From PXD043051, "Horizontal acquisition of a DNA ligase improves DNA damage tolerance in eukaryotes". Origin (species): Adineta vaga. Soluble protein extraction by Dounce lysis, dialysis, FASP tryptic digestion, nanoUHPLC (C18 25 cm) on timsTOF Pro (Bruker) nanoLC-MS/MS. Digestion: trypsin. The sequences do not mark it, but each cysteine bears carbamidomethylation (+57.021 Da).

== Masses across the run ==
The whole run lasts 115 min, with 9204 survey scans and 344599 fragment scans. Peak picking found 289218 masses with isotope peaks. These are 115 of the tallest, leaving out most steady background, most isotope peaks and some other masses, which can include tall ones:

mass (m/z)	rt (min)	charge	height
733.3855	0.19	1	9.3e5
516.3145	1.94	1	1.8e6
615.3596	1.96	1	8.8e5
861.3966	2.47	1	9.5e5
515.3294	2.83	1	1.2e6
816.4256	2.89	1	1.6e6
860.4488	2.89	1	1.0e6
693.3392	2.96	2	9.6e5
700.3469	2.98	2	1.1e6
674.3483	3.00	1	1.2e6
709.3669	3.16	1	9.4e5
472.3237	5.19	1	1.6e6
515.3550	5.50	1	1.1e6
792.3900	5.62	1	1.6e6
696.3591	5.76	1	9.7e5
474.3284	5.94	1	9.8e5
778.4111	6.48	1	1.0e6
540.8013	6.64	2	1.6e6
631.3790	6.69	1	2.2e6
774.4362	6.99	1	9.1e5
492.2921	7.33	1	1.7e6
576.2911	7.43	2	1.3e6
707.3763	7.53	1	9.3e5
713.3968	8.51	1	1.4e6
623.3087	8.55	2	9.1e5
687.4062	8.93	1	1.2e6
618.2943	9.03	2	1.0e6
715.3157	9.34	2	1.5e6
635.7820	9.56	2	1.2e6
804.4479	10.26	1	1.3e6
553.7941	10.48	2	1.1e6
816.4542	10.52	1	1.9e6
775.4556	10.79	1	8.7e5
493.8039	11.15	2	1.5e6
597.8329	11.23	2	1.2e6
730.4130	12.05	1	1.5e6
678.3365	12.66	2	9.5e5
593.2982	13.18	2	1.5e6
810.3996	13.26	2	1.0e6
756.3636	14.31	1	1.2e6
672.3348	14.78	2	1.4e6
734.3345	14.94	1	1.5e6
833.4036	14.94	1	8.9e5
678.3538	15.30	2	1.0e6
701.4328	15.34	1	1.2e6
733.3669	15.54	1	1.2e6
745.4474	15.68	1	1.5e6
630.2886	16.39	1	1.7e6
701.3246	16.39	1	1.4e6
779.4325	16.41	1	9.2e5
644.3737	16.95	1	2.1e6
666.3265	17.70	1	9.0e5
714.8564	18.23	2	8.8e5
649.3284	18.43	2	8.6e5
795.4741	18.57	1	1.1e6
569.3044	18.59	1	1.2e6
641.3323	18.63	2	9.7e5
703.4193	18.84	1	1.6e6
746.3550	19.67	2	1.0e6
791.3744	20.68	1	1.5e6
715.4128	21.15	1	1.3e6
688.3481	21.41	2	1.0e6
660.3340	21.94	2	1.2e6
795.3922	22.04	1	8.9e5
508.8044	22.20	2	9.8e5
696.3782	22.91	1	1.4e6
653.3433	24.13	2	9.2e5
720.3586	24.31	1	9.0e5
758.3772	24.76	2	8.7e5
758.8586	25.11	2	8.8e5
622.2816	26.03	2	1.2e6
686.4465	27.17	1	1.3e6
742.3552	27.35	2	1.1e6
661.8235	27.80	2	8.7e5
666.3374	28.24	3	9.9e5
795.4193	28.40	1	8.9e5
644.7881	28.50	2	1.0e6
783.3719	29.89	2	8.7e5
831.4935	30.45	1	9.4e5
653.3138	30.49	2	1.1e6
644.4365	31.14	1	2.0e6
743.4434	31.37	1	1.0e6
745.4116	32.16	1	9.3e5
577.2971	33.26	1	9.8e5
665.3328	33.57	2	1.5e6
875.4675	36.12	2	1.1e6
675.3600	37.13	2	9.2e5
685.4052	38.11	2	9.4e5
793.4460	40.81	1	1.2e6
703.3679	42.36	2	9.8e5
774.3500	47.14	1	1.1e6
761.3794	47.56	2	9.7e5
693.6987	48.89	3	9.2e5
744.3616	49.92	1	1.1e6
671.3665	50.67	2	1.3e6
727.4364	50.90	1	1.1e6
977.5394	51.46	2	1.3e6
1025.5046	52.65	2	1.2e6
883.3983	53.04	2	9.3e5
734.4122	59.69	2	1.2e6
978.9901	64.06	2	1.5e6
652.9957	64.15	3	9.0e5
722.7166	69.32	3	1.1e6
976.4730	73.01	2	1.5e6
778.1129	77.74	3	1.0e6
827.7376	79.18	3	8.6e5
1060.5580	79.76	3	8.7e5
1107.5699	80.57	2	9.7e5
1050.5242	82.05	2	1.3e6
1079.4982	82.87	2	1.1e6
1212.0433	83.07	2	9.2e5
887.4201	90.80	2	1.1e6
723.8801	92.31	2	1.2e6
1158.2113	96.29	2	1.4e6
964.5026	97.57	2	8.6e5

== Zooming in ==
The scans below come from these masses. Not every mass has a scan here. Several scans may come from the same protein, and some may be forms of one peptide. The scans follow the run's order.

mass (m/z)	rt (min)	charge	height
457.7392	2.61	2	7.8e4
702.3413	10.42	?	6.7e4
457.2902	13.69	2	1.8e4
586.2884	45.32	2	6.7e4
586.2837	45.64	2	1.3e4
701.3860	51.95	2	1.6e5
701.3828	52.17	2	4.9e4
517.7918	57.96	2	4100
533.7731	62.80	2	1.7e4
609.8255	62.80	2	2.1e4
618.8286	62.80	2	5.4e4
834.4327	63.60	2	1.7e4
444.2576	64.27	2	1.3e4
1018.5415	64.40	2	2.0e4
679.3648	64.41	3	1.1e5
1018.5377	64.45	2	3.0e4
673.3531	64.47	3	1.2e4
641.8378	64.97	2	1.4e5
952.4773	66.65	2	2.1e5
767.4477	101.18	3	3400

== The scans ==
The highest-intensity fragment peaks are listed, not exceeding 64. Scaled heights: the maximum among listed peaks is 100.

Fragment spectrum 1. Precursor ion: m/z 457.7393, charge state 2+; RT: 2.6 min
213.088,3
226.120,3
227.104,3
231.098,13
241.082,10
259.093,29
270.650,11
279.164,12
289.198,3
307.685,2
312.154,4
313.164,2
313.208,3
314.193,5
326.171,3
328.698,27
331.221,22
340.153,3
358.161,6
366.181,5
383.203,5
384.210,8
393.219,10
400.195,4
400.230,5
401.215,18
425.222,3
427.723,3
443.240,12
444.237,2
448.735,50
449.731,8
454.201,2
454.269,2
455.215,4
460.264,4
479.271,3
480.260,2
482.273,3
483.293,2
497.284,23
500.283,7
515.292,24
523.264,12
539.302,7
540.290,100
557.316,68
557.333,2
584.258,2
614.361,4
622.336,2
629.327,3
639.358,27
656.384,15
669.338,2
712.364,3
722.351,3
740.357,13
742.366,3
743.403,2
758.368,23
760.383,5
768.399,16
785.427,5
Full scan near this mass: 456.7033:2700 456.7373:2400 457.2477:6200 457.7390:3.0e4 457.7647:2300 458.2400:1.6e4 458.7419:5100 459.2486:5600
Assignments: none made
First choice: no confident match

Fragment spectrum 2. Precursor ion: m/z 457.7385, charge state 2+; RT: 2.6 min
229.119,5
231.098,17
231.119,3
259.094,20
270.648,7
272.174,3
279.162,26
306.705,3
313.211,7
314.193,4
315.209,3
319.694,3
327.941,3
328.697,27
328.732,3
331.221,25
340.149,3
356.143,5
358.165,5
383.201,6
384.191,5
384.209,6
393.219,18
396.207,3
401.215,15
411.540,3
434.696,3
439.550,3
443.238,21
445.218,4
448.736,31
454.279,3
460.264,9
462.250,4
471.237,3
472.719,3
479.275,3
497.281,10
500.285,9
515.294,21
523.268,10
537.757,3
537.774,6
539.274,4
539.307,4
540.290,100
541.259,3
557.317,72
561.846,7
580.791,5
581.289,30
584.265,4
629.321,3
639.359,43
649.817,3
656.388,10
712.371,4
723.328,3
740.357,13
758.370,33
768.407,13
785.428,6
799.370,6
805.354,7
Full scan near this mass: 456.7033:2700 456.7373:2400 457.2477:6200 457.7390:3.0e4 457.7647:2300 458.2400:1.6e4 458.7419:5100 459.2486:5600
Assignments: none made
First choice: no peptide assigned

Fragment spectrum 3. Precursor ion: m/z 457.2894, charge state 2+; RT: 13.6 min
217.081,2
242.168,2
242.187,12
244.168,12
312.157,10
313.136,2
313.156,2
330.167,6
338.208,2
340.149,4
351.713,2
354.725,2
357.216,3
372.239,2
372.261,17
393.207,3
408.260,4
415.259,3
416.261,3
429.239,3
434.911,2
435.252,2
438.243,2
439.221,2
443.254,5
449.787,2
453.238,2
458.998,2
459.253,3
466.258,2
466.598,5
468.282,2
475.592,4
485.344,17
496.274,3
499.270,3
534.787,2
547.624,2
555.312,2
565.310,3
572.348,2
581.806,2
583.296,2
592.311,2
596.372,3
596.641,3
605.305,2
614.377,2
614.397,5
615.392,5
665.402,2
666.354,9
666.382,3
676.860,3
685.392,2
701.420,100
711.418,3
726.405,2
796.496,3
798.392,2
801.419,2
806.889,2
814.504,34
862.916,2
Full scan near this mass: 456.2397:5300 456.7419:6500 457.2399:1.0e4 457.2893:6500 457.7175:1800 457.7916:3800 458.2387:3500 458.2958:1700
Assignments: y2+ 244.168, y3+ 372.261, y4+ 485.344, y5+ 614.397, y6+ 701.420, y7+ 814.504, b4+ 429.239, y5-H2O+ 596.372, y7-H2O+ 796.496, internal-SE 217.081, internal-LK 242.187, internal-LSE-H2O 312.157, internal-LSE 330.167, internal-LSEL 443.254, internal-ELKP 468.282
First choice: VLSELKPK
Certainty: confident
Other candidates: none
Source protein: Cytosol aminopeptidase domain-containing protein (JYZ213_LOCUS11774, A0A818VDD3, Adineta steineri)

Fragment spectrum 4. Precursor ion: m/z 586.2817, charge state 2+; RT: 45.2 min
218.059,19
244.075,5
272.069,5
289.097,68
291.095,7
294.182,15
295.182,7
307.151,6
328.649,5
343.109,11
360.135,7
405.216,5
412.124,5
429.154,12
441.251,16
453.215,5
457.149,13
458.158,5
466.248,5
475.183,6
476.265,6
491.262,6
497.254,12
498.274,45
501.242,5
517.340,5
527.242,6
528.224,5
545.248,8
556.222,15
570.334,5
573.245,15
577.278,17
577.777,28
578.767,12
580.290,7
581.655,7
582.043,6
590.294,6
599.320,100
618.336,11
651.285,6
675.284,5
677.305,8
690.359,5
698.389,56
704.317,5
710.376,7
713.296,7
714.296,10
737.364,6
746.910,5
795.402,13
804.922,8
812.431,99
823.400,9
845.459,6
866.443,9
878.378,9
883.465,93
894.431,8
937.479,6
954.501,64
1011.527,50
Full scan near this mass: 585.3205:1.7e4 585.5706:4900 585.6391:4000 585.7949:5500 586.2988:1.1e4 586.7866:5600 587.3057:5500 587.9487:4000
Assignments: y2+ 294.182, y3+ 441.251, y4+ 498.274, y5+ 599.320, y6+ 698.389, y7+ 812.431, y8+ 883.465, y9+ 954.501, y10+ 1011.527, b2+ 218.059, b3+ 289.097, b4+ 360.135, b6+ 573.245, b9+ 878.378, y7-NH3+ 795.402, y8-NH3+ 866.443, y9-NH3+ 937.479, b5-NH3+ 457.149, b6-NH3+ 556.222, b8-H2O+ 713.296, b8-NH3+ 714.296, a6+ 545.248, p-H2O++ 577.278, internal-VTGF 405.216, internal-TGFF 453.215
First choice: CGAANVTGFFK
Certainty: confident
Other candidates: none
Source protein: Cytosol aminopeptidase domain-containing protein (JYZ213_LOCUS11774, A0A818VDD3, Adineta steineri)

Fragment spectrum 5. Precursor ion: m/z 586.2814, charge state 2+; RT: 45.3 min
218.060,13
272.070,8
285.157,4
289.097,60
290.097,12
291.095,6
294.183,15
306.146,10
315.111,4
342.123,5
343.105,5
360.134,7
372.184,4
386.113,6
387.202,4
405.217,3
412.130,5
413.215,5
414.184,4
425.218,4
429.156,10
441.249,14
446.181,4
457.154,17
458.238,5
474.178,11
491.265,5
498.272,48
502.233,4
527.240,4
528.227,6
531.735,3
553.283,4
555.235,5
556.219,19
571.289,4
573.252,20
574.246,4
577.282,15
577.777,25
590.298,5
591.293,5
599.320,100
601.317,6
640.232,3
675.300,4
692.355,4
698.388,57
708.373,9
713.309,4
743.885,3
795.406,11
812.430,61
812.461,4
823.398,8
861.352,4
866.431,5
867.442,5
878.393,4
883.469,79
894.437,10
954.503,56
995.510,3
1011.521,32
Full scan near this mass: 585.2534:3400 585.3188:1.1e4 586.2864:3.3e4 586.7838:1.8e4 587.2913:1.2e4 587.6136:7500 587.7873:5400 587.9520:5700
The same precursor as scan 4 and at about the same time. Shared peaks include scan 4's y3+, y4+, y5+, y6+, y7+, y8+, y9+ and y10+.
Assignments: y2+ 294.183, y3+ 441.249, y4+ 498.272, y5+ 599.320, y6+ 698.388, y7+ 812.430, y8+ 883.469, y9+ 954.503, y10+ 1011.521, b2+ 218.060, b3+ 289.097, b4+ 360.134, b5+ 474.178, b6+ 573.252, y7-NH3+ 795.406, b4-H2O+ 342.123, b5-NH3+ 457.154, b6-H2O+ 555.235, b6-NH3+ 556.219, b8-H2O+ 713.309, b9-NH3+ 861.352, a5+ 446.181, p-H2O++ 577.282, internal-ANV 285.157, internal-TGF 306.146
First choice: CGAANVTGFFK
Certainty: confident
Other candidates: none
Source protein: Cytosol aminopeptidase domain-containing protein (JYZ213_LOCUS11774, A0A818VDD3, Adineta steineri)

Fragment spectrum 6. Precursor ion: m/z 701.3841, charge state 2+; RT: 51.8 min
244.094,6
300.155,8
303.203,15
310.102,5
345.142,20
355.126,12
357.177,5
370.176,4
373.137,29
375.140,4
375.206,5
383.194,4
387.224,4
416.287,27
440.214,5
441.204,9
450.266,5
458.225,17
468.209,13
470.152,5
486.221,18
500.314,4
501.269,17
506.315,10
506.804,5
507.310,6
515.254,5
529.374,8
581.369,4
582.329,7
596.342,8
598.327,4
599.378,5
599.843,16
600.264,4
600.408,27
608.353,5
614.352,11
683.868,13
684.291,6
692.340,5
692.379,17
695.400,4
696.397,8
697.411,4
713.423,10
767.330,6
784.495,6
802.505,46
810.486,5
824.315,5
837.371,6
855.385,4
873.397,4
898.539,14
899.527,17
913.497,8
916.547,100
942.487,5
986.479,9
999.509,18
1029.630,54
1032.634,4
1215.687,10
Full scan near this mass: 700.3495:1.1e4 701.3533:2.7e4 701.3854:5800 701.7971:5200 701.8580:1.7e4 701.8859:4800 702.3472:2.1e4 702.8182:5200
Assignments: y3+ 303.203, y4+ 416.287, y5+ 529.374, y6+ 600.408, y8+ 802.505, y9+ 916.547, y10+ 1029.630, y12+ 1215.687, y12++ 608.353, b3+ 244.094, b4+ 373.137, b5+ 486.221, b6+ 600.264, b9+ 873.397, b10+ 986.479, y8-H2O+ 784.495, y9-H2O+ 898.539, y9-NH3+ 899.527, y9-NH3++ 450.266, y10-H2O++ 506.315, y10-NH3++ 506.804, y12-NH3++ 599.843, b4-H2O+ 355.126, b5-H2O+ 468.209, b7-NH3+ 684.291, b9-H2O+ 855.385, a4+ 345.142, a5+ 458.225, p-H2O++ 692.379, internal-GEI 300.155, internal-EIN 357.177, internal-TTAL 387.224, y10-NH3++ isotope 507.310
First choice: GEGEINTTALLVGK
Certainty: confident
Other candidates: none
Source protein: Cytosol aminopeptidase domain-containing protein (JYZ213_LOCUS11774, A0A818VDD3, Adineta steineri)

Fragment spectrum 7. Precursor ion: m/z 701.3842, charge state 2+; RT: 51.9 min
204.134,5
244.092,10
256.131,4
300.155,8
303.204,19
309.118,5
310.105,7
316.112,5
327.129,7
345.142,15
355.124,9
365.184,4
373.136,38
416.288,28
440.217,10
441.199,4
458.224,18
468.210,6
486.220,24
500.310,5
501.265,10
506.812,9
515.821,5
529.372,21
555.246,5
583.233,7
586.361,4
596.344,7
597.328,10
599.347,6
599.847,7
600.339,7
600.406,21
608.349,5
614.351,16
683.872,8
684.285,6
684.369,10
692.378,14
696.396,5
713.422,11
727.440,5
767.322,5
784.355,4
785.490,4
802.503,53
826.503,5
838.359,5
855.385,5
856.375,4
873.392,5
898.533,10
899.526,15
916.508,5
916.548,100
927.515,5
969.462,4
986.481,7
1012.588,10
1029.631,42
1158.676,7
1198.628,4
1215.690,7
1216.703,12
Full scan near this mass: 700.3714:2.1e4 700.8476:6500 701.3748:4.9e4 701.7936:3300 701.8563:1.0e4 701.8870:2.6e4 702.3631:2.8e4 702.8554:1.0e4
Same precursor as scan 6 and at about the same time. Recurring here: scan 6's y4+, y5+, y6+, y8+, y9+, y10+, y12+ and y12++.
Assignments: y2+ 204.134, y3+ 303.204, y4+ 416.288, y5+ 529.372, y6+ 600.406, y8+ 802.503, y9+ 916.548, y10+ 1029.631, y11+ 1158.676, y12+ 1215.690, y12++ 608.349, b3+ 244.092, b4+ 373.136, b5+ 486.220, b9+ 873.392, b10+ 986.481, b12+ 1198.628, y9-H2O+ 898.533, y9-NH3+ 899.526, y10-NH3++ 506.812, y12-H2O++ 599.347, b4-H2O+ 355.124, b5-H2O+ 468.210, b6-NH3+ 583.233, b7-NH3+ 684.285, b8-H2O+ 784.355, b9-H2O+ 855.385, b9-NH3+ 856.375, b10-NH3+ 969.462, a4+ 345.142, a5+ 458.224, p-H2O++ 692.378, internal-GEI 300.155, internal-EGE 316.112, y12-H2O++ isotope 599.847
First choice: GEGEINTTALLVGK
Certainty: confident
Other candidates: none
Source protein: Cytosol aminopeptidase domain-containing protein (JYZ213_LOCUS11774, A0A818VDD3, Adineta steineri)

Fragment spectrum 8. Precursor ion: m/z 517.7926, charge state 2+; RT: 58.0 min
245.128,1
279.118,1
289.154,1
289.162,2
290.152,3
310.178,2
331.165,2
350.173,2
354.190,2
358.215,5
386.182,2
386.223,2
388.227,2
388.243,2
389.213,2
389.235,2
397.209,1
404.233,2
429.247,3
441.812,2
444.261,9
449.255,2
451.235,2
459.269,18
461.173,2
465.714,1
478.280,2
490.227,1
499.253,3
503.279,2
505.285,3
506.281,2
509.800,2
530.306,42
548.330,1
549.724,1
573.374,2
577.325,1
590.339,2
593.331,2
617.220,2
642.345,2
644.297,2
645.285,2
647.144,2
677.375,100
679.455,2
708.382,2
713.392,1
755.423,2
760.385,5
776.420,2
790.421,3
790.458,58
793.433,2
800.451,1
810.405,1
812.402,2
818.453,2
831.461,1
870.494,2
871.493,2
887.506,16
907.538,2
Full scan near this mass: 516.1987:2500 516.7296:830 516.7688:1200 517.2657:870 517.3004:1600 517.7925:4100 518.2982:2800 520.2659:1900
Assignments: y2+ 289.162, y3+ 388.227, y4+ 459.269, y5+ 530.306, y6+ 677.375, y7+ 790.458, y8+ 887.506, y8++ 444.261, b2+ 245.128, b3+ 358.215, b4+ 505.285, y8-NH3+ 870.494, internal-FAA 290.152, y8-NH3+ isotope 871.493
First choice: FPLFAAVNR
Certainty: confident
Other candidates: none
Source protein: Cytosol aminopeptidase domain-containing protein (JYZ213_LOCUS11774, A0A818VDD3, Adineta steineri)

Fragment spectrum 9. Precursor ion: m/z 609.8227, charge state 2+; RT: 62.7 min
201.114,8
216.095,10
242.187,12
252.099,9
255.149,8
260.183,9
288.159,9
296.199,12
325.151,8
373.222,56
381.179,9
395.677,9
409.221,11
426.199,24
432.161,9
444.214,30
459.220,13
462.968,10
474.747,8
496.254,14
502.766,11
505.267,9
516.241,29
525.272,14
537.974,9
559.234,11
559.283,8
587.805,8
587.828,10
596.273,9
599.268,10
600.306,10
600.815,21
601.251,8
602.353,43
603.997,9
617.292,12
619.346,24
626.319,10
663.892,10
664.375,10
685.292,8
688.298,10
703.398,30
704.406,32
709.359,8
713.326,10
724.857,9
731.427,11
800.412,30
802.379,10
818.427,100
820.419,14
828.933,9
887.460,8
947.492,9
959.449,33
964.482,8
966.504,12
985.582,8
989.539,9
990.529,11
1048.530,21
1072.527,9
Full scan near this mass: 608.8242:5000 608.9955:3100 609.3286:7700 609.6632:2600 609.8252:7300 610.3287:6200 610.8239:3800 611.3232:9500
Assignments: y6+ 602.353, y7+ 703.398, y8+ 818.427, y10+ 1048.530, b5+ 516.241, b6+ 617.292, b10+ 959.449, b11+ 1072.527, y2-H2O+ 242.187, y8-H2O+ 800.412, y9-H2O+ 947.492, b8-H2O+ 713.326, p-H2O++ 600.815, internal-IT[Dehydrated]FD 459.220
First choice: GIT[Dehydrated]FDTGGLDIK
Certainty: likely
Other candidates: GITFD[Dehydrated]TGGLDIK - unlikely
These differ only in where the modification sits.
Source protein: Cytosol aminopeptidase domain-containing protein (JYZ213_LOCUS11774, A0A818VDD3, Adineta steineri), if the peptide is right

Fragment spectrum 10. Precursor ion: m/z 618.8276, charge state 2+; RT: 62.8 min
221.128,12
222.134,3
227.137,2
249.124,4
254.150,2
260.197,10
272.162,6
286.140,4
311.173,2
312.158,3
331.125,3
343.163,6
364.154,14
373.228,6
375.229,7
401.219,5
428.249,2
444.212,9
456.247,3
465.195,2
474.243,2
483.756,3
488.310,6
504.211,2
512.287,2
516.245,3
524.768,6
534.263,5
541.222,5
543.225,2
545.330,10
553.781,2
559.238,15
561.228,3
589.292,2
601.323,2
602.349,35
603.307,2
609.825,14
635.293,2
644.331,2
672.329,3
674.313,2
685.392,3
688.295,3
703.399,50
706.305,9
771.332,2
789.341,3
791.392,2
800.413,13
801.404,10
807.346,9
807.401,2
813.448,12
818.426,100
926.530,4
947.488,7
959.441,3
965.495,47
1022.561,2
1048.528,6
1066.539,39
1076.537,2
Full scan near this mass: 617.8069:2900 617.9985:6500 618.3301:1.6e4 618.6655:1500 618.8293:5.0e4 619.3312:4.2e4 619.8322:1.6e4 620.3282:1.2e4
Assignments: y2+ 260.197, y3+ 375.229, y4+ 488.310, y5+ 545.330, y6+ 602.349, y7+ 703.399, y8+ 818.426, y9+ 965.495, y10+ 1066.539, b3+ 272.162, b5+ 534.263, b6+ 635.293, y7-H2O+ 685.392, y8-H2O+ 800.413, y8-NH3+ 801.404, y9-H2O+ 947.488, y9-H2O++ 474.243, y10-H2O+ 1048.528, y10-H2O++ 524.768, b3-H2O+ 254.150, b4-H2O+ 401.219, b5-H2O+ 516.245, b7-H2O+ 674.313, b10-H2O+ 959.441, p-H2O++ 609.825, internal-TF-CO 221.128, internal-TF 249.124, internal-GLD 286.140, internal-DTGG 331.125, internal-GGLD 343.163, internal-TFD 364.154, internal-TFDT 465.195
First choice: GITFDTGGLDIK
Certainty: confident
Other candidates: none
Source protein: Cytosol aminopeptidase domain-containing protein (JYZ213_LOCUS11774, A0A818VDD3, Adineta steineri)

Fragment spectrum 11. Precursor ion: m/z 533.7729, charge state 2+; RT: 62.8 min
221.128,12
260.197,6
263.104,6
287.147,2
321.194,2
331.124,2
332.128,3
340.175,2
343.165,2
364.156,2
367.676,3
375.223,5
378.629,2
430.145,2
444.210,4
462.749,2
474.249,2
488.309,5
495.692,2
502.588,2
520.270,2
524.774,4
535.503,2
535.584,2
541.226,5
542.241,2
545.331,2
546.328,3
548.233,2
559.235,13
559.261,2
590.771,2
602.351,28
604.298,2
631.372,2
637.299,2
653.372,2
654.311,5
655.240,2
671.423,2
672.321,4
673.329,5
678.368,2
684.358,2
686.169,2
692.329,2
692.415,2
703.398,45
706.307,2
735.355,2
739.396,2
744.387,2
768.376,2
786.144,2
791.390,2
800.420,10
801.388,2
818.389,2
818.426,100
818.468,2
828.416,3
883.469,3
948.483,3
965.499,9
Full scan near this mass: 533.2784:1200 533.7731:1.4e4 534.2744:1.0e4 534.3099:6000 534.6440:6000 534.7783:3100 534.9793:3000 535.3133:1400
Against scan 10, the neutral mass is about 170.11 Da lighter. The two peak together, so the shorter may have broken off the longer in the ion source. The peaks in common include that scan's y2+, y3+, y4+, y5+, y6+, y7+, y8+ and y9+. Moved by the same mass: that scan's b5+ to 364.156 (b3+ here).
Assignments: y2+ 260.197, y3+ 375.223, y4+ 488.309, y5+ 545.331, y6+ 602.351, y7+ 703.398, y8+ 818.426, y9+ 965.499, b3+ 364.156, b7+ 692.329, y8-H2O+ 800.420, y9-H2O++ 474.249, a2+ 221.128, p-H2O++ 524.774, internal-FD 263.104, internal-DTGG 331.124
First choice: TFDTGGLDIK
Certainty: confident
Other candidates: none
Source protein: Cytosol aminopeptidase domain-containing protein (JYZ213_LOCUS11774, A0A818VDD3, Adineta steineri)

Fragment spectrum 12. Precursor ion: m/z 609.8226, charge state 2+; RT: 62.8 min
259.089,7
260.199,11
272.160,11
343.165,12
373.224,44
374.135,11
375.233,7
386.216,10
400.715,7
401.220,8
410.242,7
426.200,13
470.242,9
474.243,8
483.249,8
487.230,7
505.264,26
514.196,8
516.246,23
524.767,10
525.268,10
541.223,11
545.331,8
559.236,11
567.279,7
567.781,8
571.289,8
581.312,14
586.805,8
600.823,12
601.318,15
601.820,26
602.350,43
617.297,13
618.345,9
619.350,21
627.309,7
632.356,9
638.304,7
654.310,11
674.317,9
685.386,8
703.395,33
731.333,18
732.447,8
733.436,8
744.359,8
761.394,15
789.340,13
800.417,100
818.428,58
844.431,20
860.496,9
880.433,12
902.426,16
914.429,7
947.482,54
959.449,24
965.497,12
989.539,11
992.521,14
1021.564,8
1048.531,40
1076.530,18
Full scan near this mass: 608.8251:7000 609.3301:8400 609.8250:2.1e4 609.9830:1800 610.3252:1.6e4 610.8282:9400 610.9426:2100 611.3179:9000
Assignments: none made
First choice: no peptide assigned

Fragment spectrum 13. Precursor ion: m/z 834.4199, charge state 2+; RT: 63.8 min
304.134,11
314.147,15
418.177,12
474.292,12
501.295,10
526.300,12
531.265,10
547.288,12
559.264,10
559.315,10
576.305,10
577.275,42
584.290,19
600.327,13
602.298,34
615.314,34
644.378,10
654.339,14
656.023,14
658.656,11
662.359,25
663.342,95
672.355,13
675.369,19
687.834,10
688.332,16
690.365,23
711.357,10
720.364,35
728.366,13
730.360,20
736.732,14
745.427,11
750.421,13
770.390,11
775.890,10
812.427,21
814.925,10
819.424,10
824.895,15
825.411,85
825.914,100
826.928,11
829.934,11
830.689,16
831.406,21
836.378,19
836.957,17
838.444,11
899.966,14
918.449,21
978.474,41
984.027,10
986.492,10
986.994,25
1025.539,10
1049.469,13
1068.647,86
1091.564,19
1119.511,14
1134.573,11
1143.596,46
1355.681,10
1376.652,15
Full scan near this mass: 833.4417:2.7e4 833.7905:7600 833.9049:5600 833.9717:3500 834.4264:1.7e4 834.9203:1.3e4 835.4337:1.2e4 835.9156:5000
Assignments: y3+ 314.147, y7+ 730.360, y8+ 831.406, y9+ 978.474, y10+ 1091.564, y12++ 663.342, y13++ 720.364, b5+ 577.275, b6+ 690.365, b13++ 728.366, y12-H2O++ 654.339, y13-H2O++ 711.357, b5-H2O+ 559.264, b6-H2O+ 672.355, b7-H2O+ 819.424, p-H2O++ 825.411, p-NH3++ 825.914, internal-TMA 304.134
First choice: EVNPHLFTMATLTGH
Certainty: confident
Other candidates: none
Source protein: Cytosol aminopeptidase domain-containing protein (JYZ213_LOCUS11774, A0A818VDD3, Adineta steineri)

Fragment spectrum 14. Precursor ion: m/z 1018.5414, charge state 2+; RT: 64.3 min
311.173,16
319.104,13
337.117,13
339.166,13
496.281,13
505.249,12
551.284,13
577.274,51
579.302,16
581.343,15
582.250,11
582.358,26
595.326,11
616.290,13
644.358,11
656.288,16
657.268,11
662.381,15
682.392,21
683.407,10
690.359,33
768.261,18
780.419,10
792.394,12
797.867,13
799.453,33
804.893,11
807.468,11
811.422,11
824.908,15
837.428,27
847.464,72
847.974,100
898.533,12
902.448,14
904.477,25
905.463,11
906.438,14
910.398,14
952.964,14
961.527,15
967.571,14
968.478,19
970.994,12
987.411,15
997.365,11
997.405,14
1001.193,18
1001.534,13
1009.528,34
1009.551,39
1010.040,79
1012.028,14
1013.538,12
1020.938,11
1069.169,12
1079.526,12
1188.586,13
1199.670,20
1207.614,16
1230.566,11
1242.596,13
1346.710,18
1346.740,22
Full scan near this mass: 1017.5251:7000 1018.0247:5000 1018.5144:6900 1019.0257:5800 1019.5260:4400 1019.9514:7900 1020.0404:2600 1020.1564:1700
Compared with scan 13, the neutral mass is about 368.24 Da heavier. Recurring here: that scan's b5+ and b6+. Shifted by that mass, divided by the ion's charge: scan 13's y3+ to 682.392 (y6+ here), y8+ to 1199.670 (y11+ here), y9+ to 1346.740 (y12+ here), y12++ to 847.464 (y15++ here), y13++ to 904.477 (y16++ here).
Assignments: y5+ 581.343, y6+ 682.392, y9+ 967.571, y11+ 1199.670, y12+ 1346.740, y15++ 847.464, y16++ 904.477, b5+ 577.274, b6+ 690.359, b7+ 837.428, p-H2O++ 1009.528, p-NH3++ 1010.040, internal-VNP 311.173, y15++ isotope 847.974
First choice: EVNPHLFTMATLTGHVIR
Certainty: probable
Other candidates: none
Source protein: Cytosol aminopeptidase domain-containing protein (JYZ213_LOCUS11774, A0A818VDD3, Adineta steineri)

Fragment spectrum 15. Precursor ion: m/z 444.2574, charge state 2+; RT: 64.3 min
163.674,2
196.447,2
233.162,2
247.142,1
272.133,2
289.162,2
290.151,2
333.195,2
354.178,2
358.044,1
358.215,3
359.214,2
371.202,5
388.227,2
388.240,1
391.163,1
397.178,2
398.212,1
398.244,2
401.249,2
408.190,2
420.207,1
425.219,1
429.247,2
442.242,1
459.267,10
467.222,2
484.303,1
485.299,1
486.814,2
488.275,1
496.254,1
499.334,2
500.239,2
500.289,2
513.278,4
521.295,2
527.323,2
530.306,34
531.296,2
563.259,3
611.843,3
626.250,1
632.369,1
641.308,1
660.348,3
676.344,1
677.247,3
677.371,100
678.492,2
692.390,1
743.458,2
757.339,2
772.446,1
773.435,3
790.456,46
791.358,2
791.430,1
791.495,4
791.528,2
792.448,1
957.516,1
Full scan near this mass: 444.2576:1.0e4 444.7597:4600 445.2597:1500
Relative to scan 8, the neutral mass is about 147.07 Da lighter. Recurring here: scan 8's y2+, y3+, y4+, y5+, y6+ and y7+. Moved by the same mass: that scan's b4+ to 358.215 (b3+ here).
Assignments: y2+ 289.162, y3+ 388.227, y4+ 459.267, y5+ 530.306, y6+ 677.371, y7+ 790.456, b3+ 358.215, b4+ 429.247, b5+ 500.289, y2-NH3+ 272.133, y3-NH3+ 371.202, y4-NH3+ 442.242, y5-NH3+ 513.278, y6-NH3+ 660.348, y7-NH3+ 773.435, internal-FAA 290.151
First choice: PLFAAVNR
Certainty: confident
Other candidates: none
Source protein: Cytosol aminopeptidase domain-containing protein (JYZ213_LOCUS11774, A0A818VDD3, Adineta steineri)

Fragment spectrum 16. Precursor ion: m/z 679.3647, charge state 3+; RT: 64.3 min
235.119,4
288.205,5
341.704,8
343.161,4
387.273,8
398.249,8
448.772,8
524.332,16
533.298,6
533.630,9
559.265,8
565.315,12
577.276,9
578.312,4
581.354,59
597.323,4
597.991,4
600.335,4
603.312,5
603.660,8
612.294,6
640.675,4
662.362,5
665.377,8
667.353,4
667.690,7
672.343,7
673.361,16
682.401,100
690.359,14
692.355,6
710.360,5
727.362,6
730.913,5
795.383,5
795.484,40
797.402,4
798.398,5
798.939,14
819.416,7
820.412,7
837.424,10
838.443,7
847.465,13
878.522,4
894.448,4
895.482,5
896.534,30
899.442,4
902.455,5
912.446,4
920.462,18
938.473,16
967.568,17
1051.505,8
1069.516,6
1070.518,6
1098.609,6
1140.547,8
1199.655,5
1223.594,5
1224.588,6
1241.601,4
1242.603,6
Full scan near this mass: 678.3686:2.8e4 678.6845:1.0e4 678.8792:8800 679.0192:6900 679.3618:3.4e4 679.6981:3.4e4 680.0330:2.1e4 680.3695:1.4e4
The same neutral mass as scan 14, at another charge and at about the same time. Shared peaks include that scan's b5+, b6+, b7+, y5+, y6+, y9+, y11+ and y15++.
Assignments: y2+ 288.205, y3+ 387.273, y4+ 524.332, y5+ 581.354, y6+ 682.401, y6++ 341.704, y7+ 795.484, y7++ 398.249, y8+ 896.534, y8++ 448.772, y9+ 967.568, y10+ 1098.609, y11+ 1199.655, y11++ 600.335, y14++ 798.939, y15++ 847.465, y15+++ 565.315, b3+ 343.161, b5+ 577.276, b6+ 690.359, b7+ 837.424, b8+ 938.473, b9+ 1069.516, b10+ 1140.547, b11+ 1241.601, y6-NH3+ 665.377, y8-H2O+ 878.522, y16-H2O++ 895.482, b5-H2O+ 559.265, b6-H2O+ 672.343, b7-H2O+ 819.416, b7-NH3+ 820.412, b8-H2O+ 920.462, b9-H2O+ 1051.505, b11-H2O+ 1223.594, b11-NH3+ 1224.588, b11-H2O++ 612.294, a6+ 662.362, p-H2O+++ 673.361, internal-PH 235.119, internal-PHLFTM 727.362, b9+ isotope 1070.518
First choice: EVNPHLFTMATLTGHVIR
Certainty: confident
Other candidates: none
Source protein: Cytosol aminopeptidase domain-containing protein (JYZ213_LOCUS11774, A0A818VDD3, Adineta steineri)

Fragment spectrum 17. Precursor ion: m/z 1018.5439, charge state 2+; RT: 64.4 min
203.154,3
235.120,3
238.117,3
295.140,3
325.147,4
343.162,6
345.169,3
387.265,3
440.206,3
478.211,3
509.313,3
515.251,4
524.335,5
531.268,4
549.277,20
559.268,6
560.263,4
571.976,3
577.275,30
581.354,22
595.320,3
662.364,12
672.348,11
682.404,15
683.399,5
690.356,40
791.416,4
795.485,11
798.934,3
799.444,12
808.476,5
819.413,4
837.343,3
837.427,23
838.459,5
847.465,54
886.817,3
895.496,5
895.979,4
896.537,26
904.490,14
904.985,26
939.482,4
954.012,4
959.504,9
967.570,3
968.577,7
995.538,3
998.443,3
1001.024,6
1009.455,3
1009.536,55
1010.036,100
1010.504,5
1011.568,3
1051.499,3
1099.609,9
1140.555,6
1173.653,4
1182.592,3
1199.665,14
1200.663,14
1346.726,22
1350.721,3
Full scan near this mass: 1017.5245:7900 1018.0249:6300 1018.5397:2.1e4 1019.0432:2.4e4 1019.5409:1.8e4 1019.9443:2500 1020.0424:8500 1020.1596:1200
Same neutral mass as scan 16, in a different charge state and at about the same time. The peaks in common include that scan's y5+, y6+, y7+, y8+, y9+, y11+, y14++ and y15++.
Assignments: y3+ 387.265, y4+ 524.335, y5+ 581.354, y6+ 682.404, y7+ 795.485, y8+ 896.537, y9+ 967.570, y11+ 1199.665, y12+ 1346.726, y14++ 798.934, y15++ 847.465, y16++ 904.490, y17++ 954.012, b3+ 343.162, b5+ 577.275, b6+ 690.356, b7+ 837.427, b10+ 1140.555, y15-H2O++ 838.459, y16-H2O++ 895.496, y16-NH3++ 895.979, b3-H2O+ 325.147, b5-H2O+ 559.268, b6-H2O+ 672.348, b7-H2O+ 819.413, b9-H2O+ 1051.499, a5+ 549.277, a6+ 662.364, p-H2O++ 1009.536, p-NH3++ 1010.036, internal-PH 235.120, y16++ isotope 904.985, y11+ isotope 1200.663
First choice: EVNPHLFTMATLTGHVIR
Certainty: confident
Other candidates: none
Source protein: Cytosol aminopeptidase domain-containing protein (JYZ213_LOCUS11774, A0A818VDD3, Adineta steineri)

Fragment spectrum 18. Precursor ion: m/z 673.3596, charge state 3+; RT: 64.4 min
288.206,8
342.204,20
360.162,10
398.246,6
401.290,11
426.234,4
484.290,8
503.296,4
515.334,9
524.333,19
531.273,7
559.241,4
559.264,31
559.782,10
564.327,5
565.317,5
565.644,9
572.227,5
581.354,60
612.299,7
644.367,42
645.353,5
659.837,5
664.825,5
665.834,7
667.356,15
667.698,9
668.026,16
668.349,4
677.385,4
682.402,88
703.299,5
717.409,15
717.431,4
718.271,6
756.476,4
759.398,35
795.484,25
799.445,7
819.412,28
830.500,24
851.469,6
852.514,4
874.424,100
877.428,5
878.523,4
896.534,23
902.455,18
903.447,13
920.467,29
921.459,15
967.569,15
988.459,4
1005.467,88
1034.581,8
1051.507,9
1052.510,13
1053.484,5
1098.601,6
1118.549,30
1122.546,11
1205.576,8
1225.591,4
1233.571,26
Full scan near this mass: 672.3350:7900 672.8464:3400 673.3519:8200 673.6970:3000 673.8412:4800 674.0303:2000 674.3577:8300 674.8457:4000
Compared with scan 14, the neutral mass is about 18.01 Da lighter. Recurring here: that scan's y5+, y6+ and y9+. Shifted by that mass: that scan's b5+ to 559.264, b7+ to 819.412.
Assignments: y2+ 288.206, y4+ 524.333, y5+ 581.354, y6+ 682.402, y7+ 795.484, y7++ 398.246, y8+ 896.534, y9+ 967.569, y9++ 484.290, y10+ 1098.601, y15+++ 565.317, b5+ 559.264, b7+ 819.412, b8+ 920.467, b9+ 1051.507, b10+ 1122.546, b11++ 612.299, y5-NH3+ 564.327, y8-H2O+ 878.523, b8-H2O+ 902.455, b8-NH3+ 903.447, b11-H2O+ 1205.576, b12-H2O++ 659.837, a5+ 531.273, p-H2O+++ 667.356
First choice: [Glu->pyro-Glu]-EVNPHLFTMATLTGHVIR
Certainty: possible
Other candidates: none
Source protein: Cytosol aminopeptidase domain-containing protein (JYZ213_LOCUS11774, A0A818VDD3, Adineta steineri), if the peptide is right

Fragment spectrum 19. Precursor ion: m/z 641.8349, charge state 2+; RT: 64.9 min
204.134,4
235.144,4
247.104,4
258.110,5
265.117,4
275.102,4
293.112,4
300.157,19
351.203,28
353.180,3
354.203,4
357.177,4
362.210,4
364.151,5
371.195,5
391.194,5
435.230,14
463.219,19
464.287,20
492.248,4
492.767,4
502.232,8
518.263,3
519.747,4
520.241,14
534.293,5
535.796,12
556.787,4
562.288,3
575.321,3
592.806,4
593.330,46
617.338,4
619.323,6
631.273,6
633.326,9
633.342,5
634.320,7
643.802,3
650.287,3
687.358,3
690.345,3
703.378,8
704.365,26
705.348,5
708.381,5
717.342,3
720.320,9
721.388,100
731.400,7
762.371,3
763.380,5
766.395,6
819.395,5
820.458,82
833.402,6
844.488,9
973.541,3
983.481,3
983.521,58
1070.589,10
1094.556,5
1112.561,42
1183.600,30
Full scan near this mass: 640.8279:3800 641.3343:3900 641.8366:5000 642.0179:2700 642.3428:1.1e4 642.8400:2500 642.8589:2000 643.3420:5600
Assignments: y2+ 204.134, y3+ 351.203, y4+ 464.287, y5+ 593.330, y6+ 721.388, y7+ 820.458, y8+ 983.521, y9+ 1112.561, y9++ 556.787, y10+ 1183.600, b3+ 300.157, b4+ 463.219, b5+ 562.288, b6+ 690.345, b7+ 819.395, y5-H2O+ 575.321, y6-H2O+ 703.378, y6-NH3+ 704.365, y9-H2O+ 1094.556, a5+ 534.293, p-NH3++ 633.326, internal-QE 258.110, internal-EY-CO 265.117, internal-EY-H2O 275.102, internal-EY 293.112, internal-QEL-H2O 353.180, internal-VQE 357.177, internal-AEY 364.151, internal-QEL 371.195, internal-QELF 518.263, internal-EYVQ 520.241
First choice: VAEYVQELFGK
Certainty: confident
Other candidates: none
Source protein: Cytosol aminopeptidase domain-containing protein (JYZ213_LOCUS11774, A0A818VDD3, Adineta steineri)

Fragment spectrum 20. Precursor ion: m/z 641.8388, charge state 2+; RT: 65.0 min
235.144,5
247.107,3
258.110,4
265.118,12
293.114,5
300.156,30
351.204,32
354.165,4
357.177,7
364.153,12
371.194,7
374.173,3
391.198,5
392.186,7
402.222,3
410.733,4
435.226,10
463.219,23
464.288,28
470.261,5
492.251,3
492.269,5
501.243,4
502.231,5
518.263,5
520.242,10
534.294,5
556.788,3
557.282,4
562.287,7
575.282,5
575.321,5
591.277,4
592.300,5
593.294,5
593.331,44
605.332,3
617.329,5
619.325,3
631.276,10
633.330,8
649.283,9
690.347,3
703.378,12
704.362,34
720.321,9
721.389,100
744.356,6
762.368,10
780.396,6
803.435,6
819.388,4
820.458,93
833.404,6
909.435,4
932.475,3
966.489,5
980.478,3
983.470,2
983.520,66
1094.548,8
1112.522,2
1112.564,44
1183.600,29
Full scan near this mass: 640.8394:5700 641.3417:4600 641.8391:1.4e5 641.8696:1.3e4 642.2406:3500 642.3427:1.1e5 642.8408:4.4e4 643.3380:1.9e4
Same precursor as scan 19 and at about the same time. Recurring here: scan 19's y4+, y5+, y6+, y7+, y8+, y9+, y9++ and y10+.
Assignments: y3+ 351.204, y4+ 464.288, y5+ 593.331, y6+ 721.389, y7+ 820.458, y7++ 410.733, y8+ 983.520, y8++ 492.269, y9+ 1112.564, y9++ 556.788, y10+ 1183.600, y10++ 592.300, b3+ 300.156, b4+ 463.219, b5+ 562.287, b6+ 690.347, b7+ 819.388, b8+ 932.475, y5-H2O+ 575.321, y6-H2O+ 703.378, y6-NH3+ 704.362, y7-NH3+ 803.435, y7-NH3++ 402.222, y8-NH3+ 966.489, y9-H2O+ 1094.548, a4+ 435.226, a5+ 534.294, p-NH3++ 633.330, internal-QE 258.110, internal-EY-CO 265.118, internal-EY 293.114, internal-VQE 357.177, internal-AEY 364.153, internal-QEL 371.194, internal-YVQ 391.198, internal-VQEL 470.261, internal-QELF 518.263, internal-EYVQ 520.242
First choice: VAEYVQELFGK
Certainty: confident
Other candidates: none
Source protein: Cytosol aminopeptidase domain-containing protein (JYZ213_LOCUS11774, A0A818VDD3, Adineta steineri)

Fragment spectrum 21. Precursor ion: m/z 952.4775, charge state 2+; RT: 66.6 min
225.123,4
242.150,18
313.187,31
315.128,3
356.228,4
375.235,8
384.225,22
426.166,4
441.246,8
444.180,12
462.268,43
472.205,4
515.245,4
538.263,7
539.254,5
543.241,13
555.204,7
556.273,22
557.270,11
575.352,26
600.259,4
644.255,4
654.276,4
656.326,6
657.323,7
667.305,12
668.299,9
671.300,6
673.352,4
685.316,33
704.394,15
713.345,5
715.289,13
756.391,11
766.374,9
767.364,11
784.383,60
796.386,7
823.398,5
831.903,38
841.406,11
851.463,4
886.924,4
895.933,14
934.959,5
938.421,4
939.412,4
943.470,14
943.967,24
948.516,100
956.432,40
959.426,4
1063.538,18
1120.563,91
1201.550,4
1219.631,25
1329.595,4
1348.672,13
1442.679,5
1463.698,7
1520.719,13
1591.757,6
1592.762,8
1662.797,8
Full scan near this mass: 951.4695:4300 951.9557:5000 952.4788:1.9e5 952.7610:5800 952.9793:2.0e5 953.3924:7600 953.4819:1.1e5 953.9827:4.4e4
Assignments: y3+ 375.235, y4+ 462.268, y5+ 575.352, y6+ 704.394, y7+ 851.463, y8+ 948.516, y9+ 1063.538, y10+ 1120.563, y11+ 1219.631, y12+ 1348.672, y13+ 1463.698, y14+ 1520.719, y15+ 1591.757, y15++ 796.386, y16+ 1662.797, y16++ 831.903, y17++ 895.933, b2+ 242.150, b3+ 313.187, b4+ 384.225, b5+ 441.246, b6+ 556.273, b7+ 685.316, b8+ 784.383, b9+ 841.406, b10+ 956.432, b13+ 1329.595, b14+ 1442.679, y17-H2O++ 886.924, b2-NH3+ 225.123, b6-H2O+ 538.263, b7-H2O+ 667.305, b8-H2O+ 766.374, b8-NH3+ 767.364, b9-H2O+ 823.398, b10-H2O+ 938.421, b10-NH3+ 939.412, a4+ 356.228, a7+ 657.323, a8+ 756.391, p-H2O++ 943.470, p-NH3++ 943.967, internal-AAGD 315.128, y15+ isotope 1592.762
First choice: LQAAGDEVGDPFEISTVR
Certainty: confident
Other candidates: none
Source protein: Cytosol aminopeptidase domain-containing protein (JYZ213_LOCUS11774, A0A818VDD3, Adineta steineri)

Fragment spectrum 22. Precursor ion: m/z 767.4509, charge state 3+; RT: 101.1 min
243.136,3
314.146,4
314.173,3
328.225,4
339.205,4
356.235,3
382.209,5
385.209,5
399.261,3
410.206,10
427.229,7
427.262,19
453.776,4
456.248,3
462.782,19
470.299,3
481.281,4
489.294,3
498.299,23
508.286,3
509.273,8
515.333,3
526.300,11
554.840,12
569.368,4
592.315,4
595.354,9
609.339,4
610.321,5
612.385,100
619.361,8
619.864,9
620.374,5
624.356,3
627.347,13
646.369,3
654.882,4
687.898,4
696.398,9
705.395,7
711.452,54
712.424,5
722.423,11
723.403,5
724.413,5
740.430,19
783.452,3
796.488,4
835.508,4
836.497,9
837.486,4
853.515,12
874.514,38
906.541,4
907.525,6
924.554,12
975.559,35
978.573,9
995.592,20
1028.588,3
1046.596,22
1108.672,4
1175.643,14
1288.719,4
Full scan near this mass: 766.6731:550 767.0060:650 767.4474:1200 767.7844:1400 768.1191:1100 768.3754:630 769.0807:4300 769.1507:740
Assignments: b3+ 314.146, b4+ 427.229, b5+ 526.300, b6+ 627.347, b7+ 740.430, b8+ 853.515, b9+ 924.554, b10+ 995.592, b11+ 1108.672, b4-NH3+ 410.206, b5-H2O+ 508.286, b5-NH3+ 509.273, b6-H2O+ 609.339, b6-NH3+ 610.321, b7-H2O+ 722.423, b7-NH3+ 723.403, b8-H2O+ 835.508, b9-H2O+ 906.541, b9-NH3+ 907.525, internal-ALE 314.173, internal-TLL 328.225, internal-PLQ 339.205, internal-AALE 385.209, internal-TLLA 399.261
First choice: QANLVTLLAALEATYVPLQIR at M+3
Certainty: probable
Other candidates: none
Source protein: Cytosol aminopeptidase domain-containing protein (JYZ213_LOCUS11774, A0A818VDD3, Adineta steineri)

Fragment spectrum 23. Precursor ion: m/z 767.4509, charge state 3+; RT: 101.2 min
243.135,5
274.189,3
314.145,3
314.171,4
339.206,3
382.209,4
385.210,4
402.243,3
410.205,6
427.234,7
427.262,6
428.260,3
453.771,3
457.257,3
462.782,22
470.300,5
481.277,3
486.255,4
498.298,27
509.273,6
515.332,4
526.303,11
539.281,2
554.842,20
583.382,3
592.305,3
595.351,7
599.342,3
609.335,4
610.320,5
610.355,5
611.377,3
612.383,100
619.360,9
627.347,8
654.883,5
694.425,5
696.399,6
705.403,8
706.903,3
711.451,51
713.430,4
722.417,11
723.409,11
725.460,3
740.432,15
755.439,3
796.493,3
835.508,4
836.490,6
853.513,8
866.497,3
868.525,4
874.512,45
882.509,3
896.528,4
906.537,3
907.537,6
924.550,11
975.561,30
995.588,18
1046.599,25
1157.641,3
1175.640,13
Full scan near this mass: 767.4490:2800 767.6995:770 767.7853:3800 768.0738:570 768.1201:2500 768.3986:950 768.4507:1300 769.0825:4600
Assignments: y6+ 725.460, b3+ 314.145, b4+ 427.234, b5+ 526.303, b6+ 627.347, b7+ 740.432, b8+ 853.513, b9+ 924.550, b10+ 995.588, b4-NH3+ 410.205, b5-NH3+ 509.273, b6-H2O+ 609.335, b6-NH3+ 610.320, b7-H2O+ 722.417, b7-NH3+ 723.409, b8-H2O+ 835.508, b8-NH3+ 836.490, b9-H2O+ 906.537, internal-ALE 314.171, internal-PLQ 339.206, internal-AALE 385.210, b9-H2O+ isotope 907.537
First choice: QANLVTLLAALEATYVPLQIR at M+3
Certainty: probable
Other candidates: none
Source protein: Cytosol aminopeptidase domain-containing protein (JYZ213_LOCUS11774, A0A818VDD3, Adineta steineri)

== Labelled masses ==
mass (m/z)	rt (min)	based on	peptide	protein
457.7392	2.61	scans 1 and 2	unknown	-
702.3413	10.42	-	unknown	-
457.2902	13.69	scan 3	VLSELKPK	Cytosol aminopeptidase domain-containing protein (A0A818VDD3)
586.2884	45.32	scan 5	CGAANVTGFFK	Cytosol aminopeptidase domain-containing protein (A0A818VDD3)
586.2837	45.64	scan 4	CGAANVTGFFK	Cytosol aminopeptidase domain-containing protein (A0A818VDD3)
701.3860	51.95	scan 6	GEGEINTTALLVGK	Cytosol aminopeptidase domain-containing protein (A0A818VDD3)
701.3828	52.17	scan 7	GEGEINTTALLVGK	Cytosol aminopeptidase domain-containing protein (A0A818VDD3)
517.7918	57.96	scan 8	FPLFAAVNR	Cytosol aminopeptidase domain-containing protein (A0A818VDD3)
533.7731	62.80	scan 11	TFDTGGLDIK	Cytosol aminopeptidase domain-containing protein (A0A818VDD3)
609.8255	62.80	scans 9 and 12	GIT[Dehydrated]FDTGGLDIK (uncertain)	Cytosol aminopeptidase domain-containing protein (A0A818VDD3), if the peptide is right
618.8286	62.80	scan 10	GITFDTGGLDIK	Cytosol aminopeptidase domain-containing protein (A0A818VDD3)
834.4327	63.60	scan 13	EVNPHLFTMATLTGH	Cytosol aminopeptidase domain-containing protein (A0A818VDD3)
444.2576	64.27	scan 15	PLFAAVNR	Cytosol aminopeptidase domain-containing protein (A0A818VDD3)
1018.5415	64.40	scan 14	EVNPHLFTMATLTGHVIR	Cytosol aminopeptidase domain-containing protein (A0A818VDD3)
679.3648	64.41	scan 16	EVNPHLFTMATLTGHVIR	Cytosol aminopeptidase domain-containing protein (A0A818VDD3)
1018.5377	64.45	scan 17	EVNPHLFTMATLTGHVIR	Cytosol aminopeptidase domain-containing protein (A0A818VDD3)
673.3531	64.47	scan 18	[Glu->pyro-Glu]-EVNPHLFTMATLTGHVIR (uncertain)	Cytosol aminopeptidase domain-containing protein (A0A818VDD3), if the peptide is right
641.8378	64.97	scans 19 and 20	VAEYVQELFGK	Cytosol aminopeptidase domain-containing protein (A0A818VDD3)
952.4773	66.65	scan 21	LQAAGDEVGDPFEISTVR	Cytosol aminopeptidase domain-containing protein (A0A818VDD3)
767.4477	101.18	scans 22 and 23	QANLVTLLAALEATYVPLQIR at M+3	Cytosol aminopeptidase domain-containing protein (A0A818VDD3)

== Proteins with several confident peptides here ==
- Scans 3, 4, 5, 6, 7, 8, 10, 11, 13, 14, 15, 16, 17, 19, 20, 21, 22 and 23: 12 peptides of Cytosol aminopeptidase domain-containing protein (JYZ213_LOCUS11774, A0A818VDD3, Adineta steineri). These scans cover residues 126-146, 206-216, 235-243, 262-287, 300-318, 379-396 and 420-437 of its 528 residues. Scans 9 and 18 may belong here too.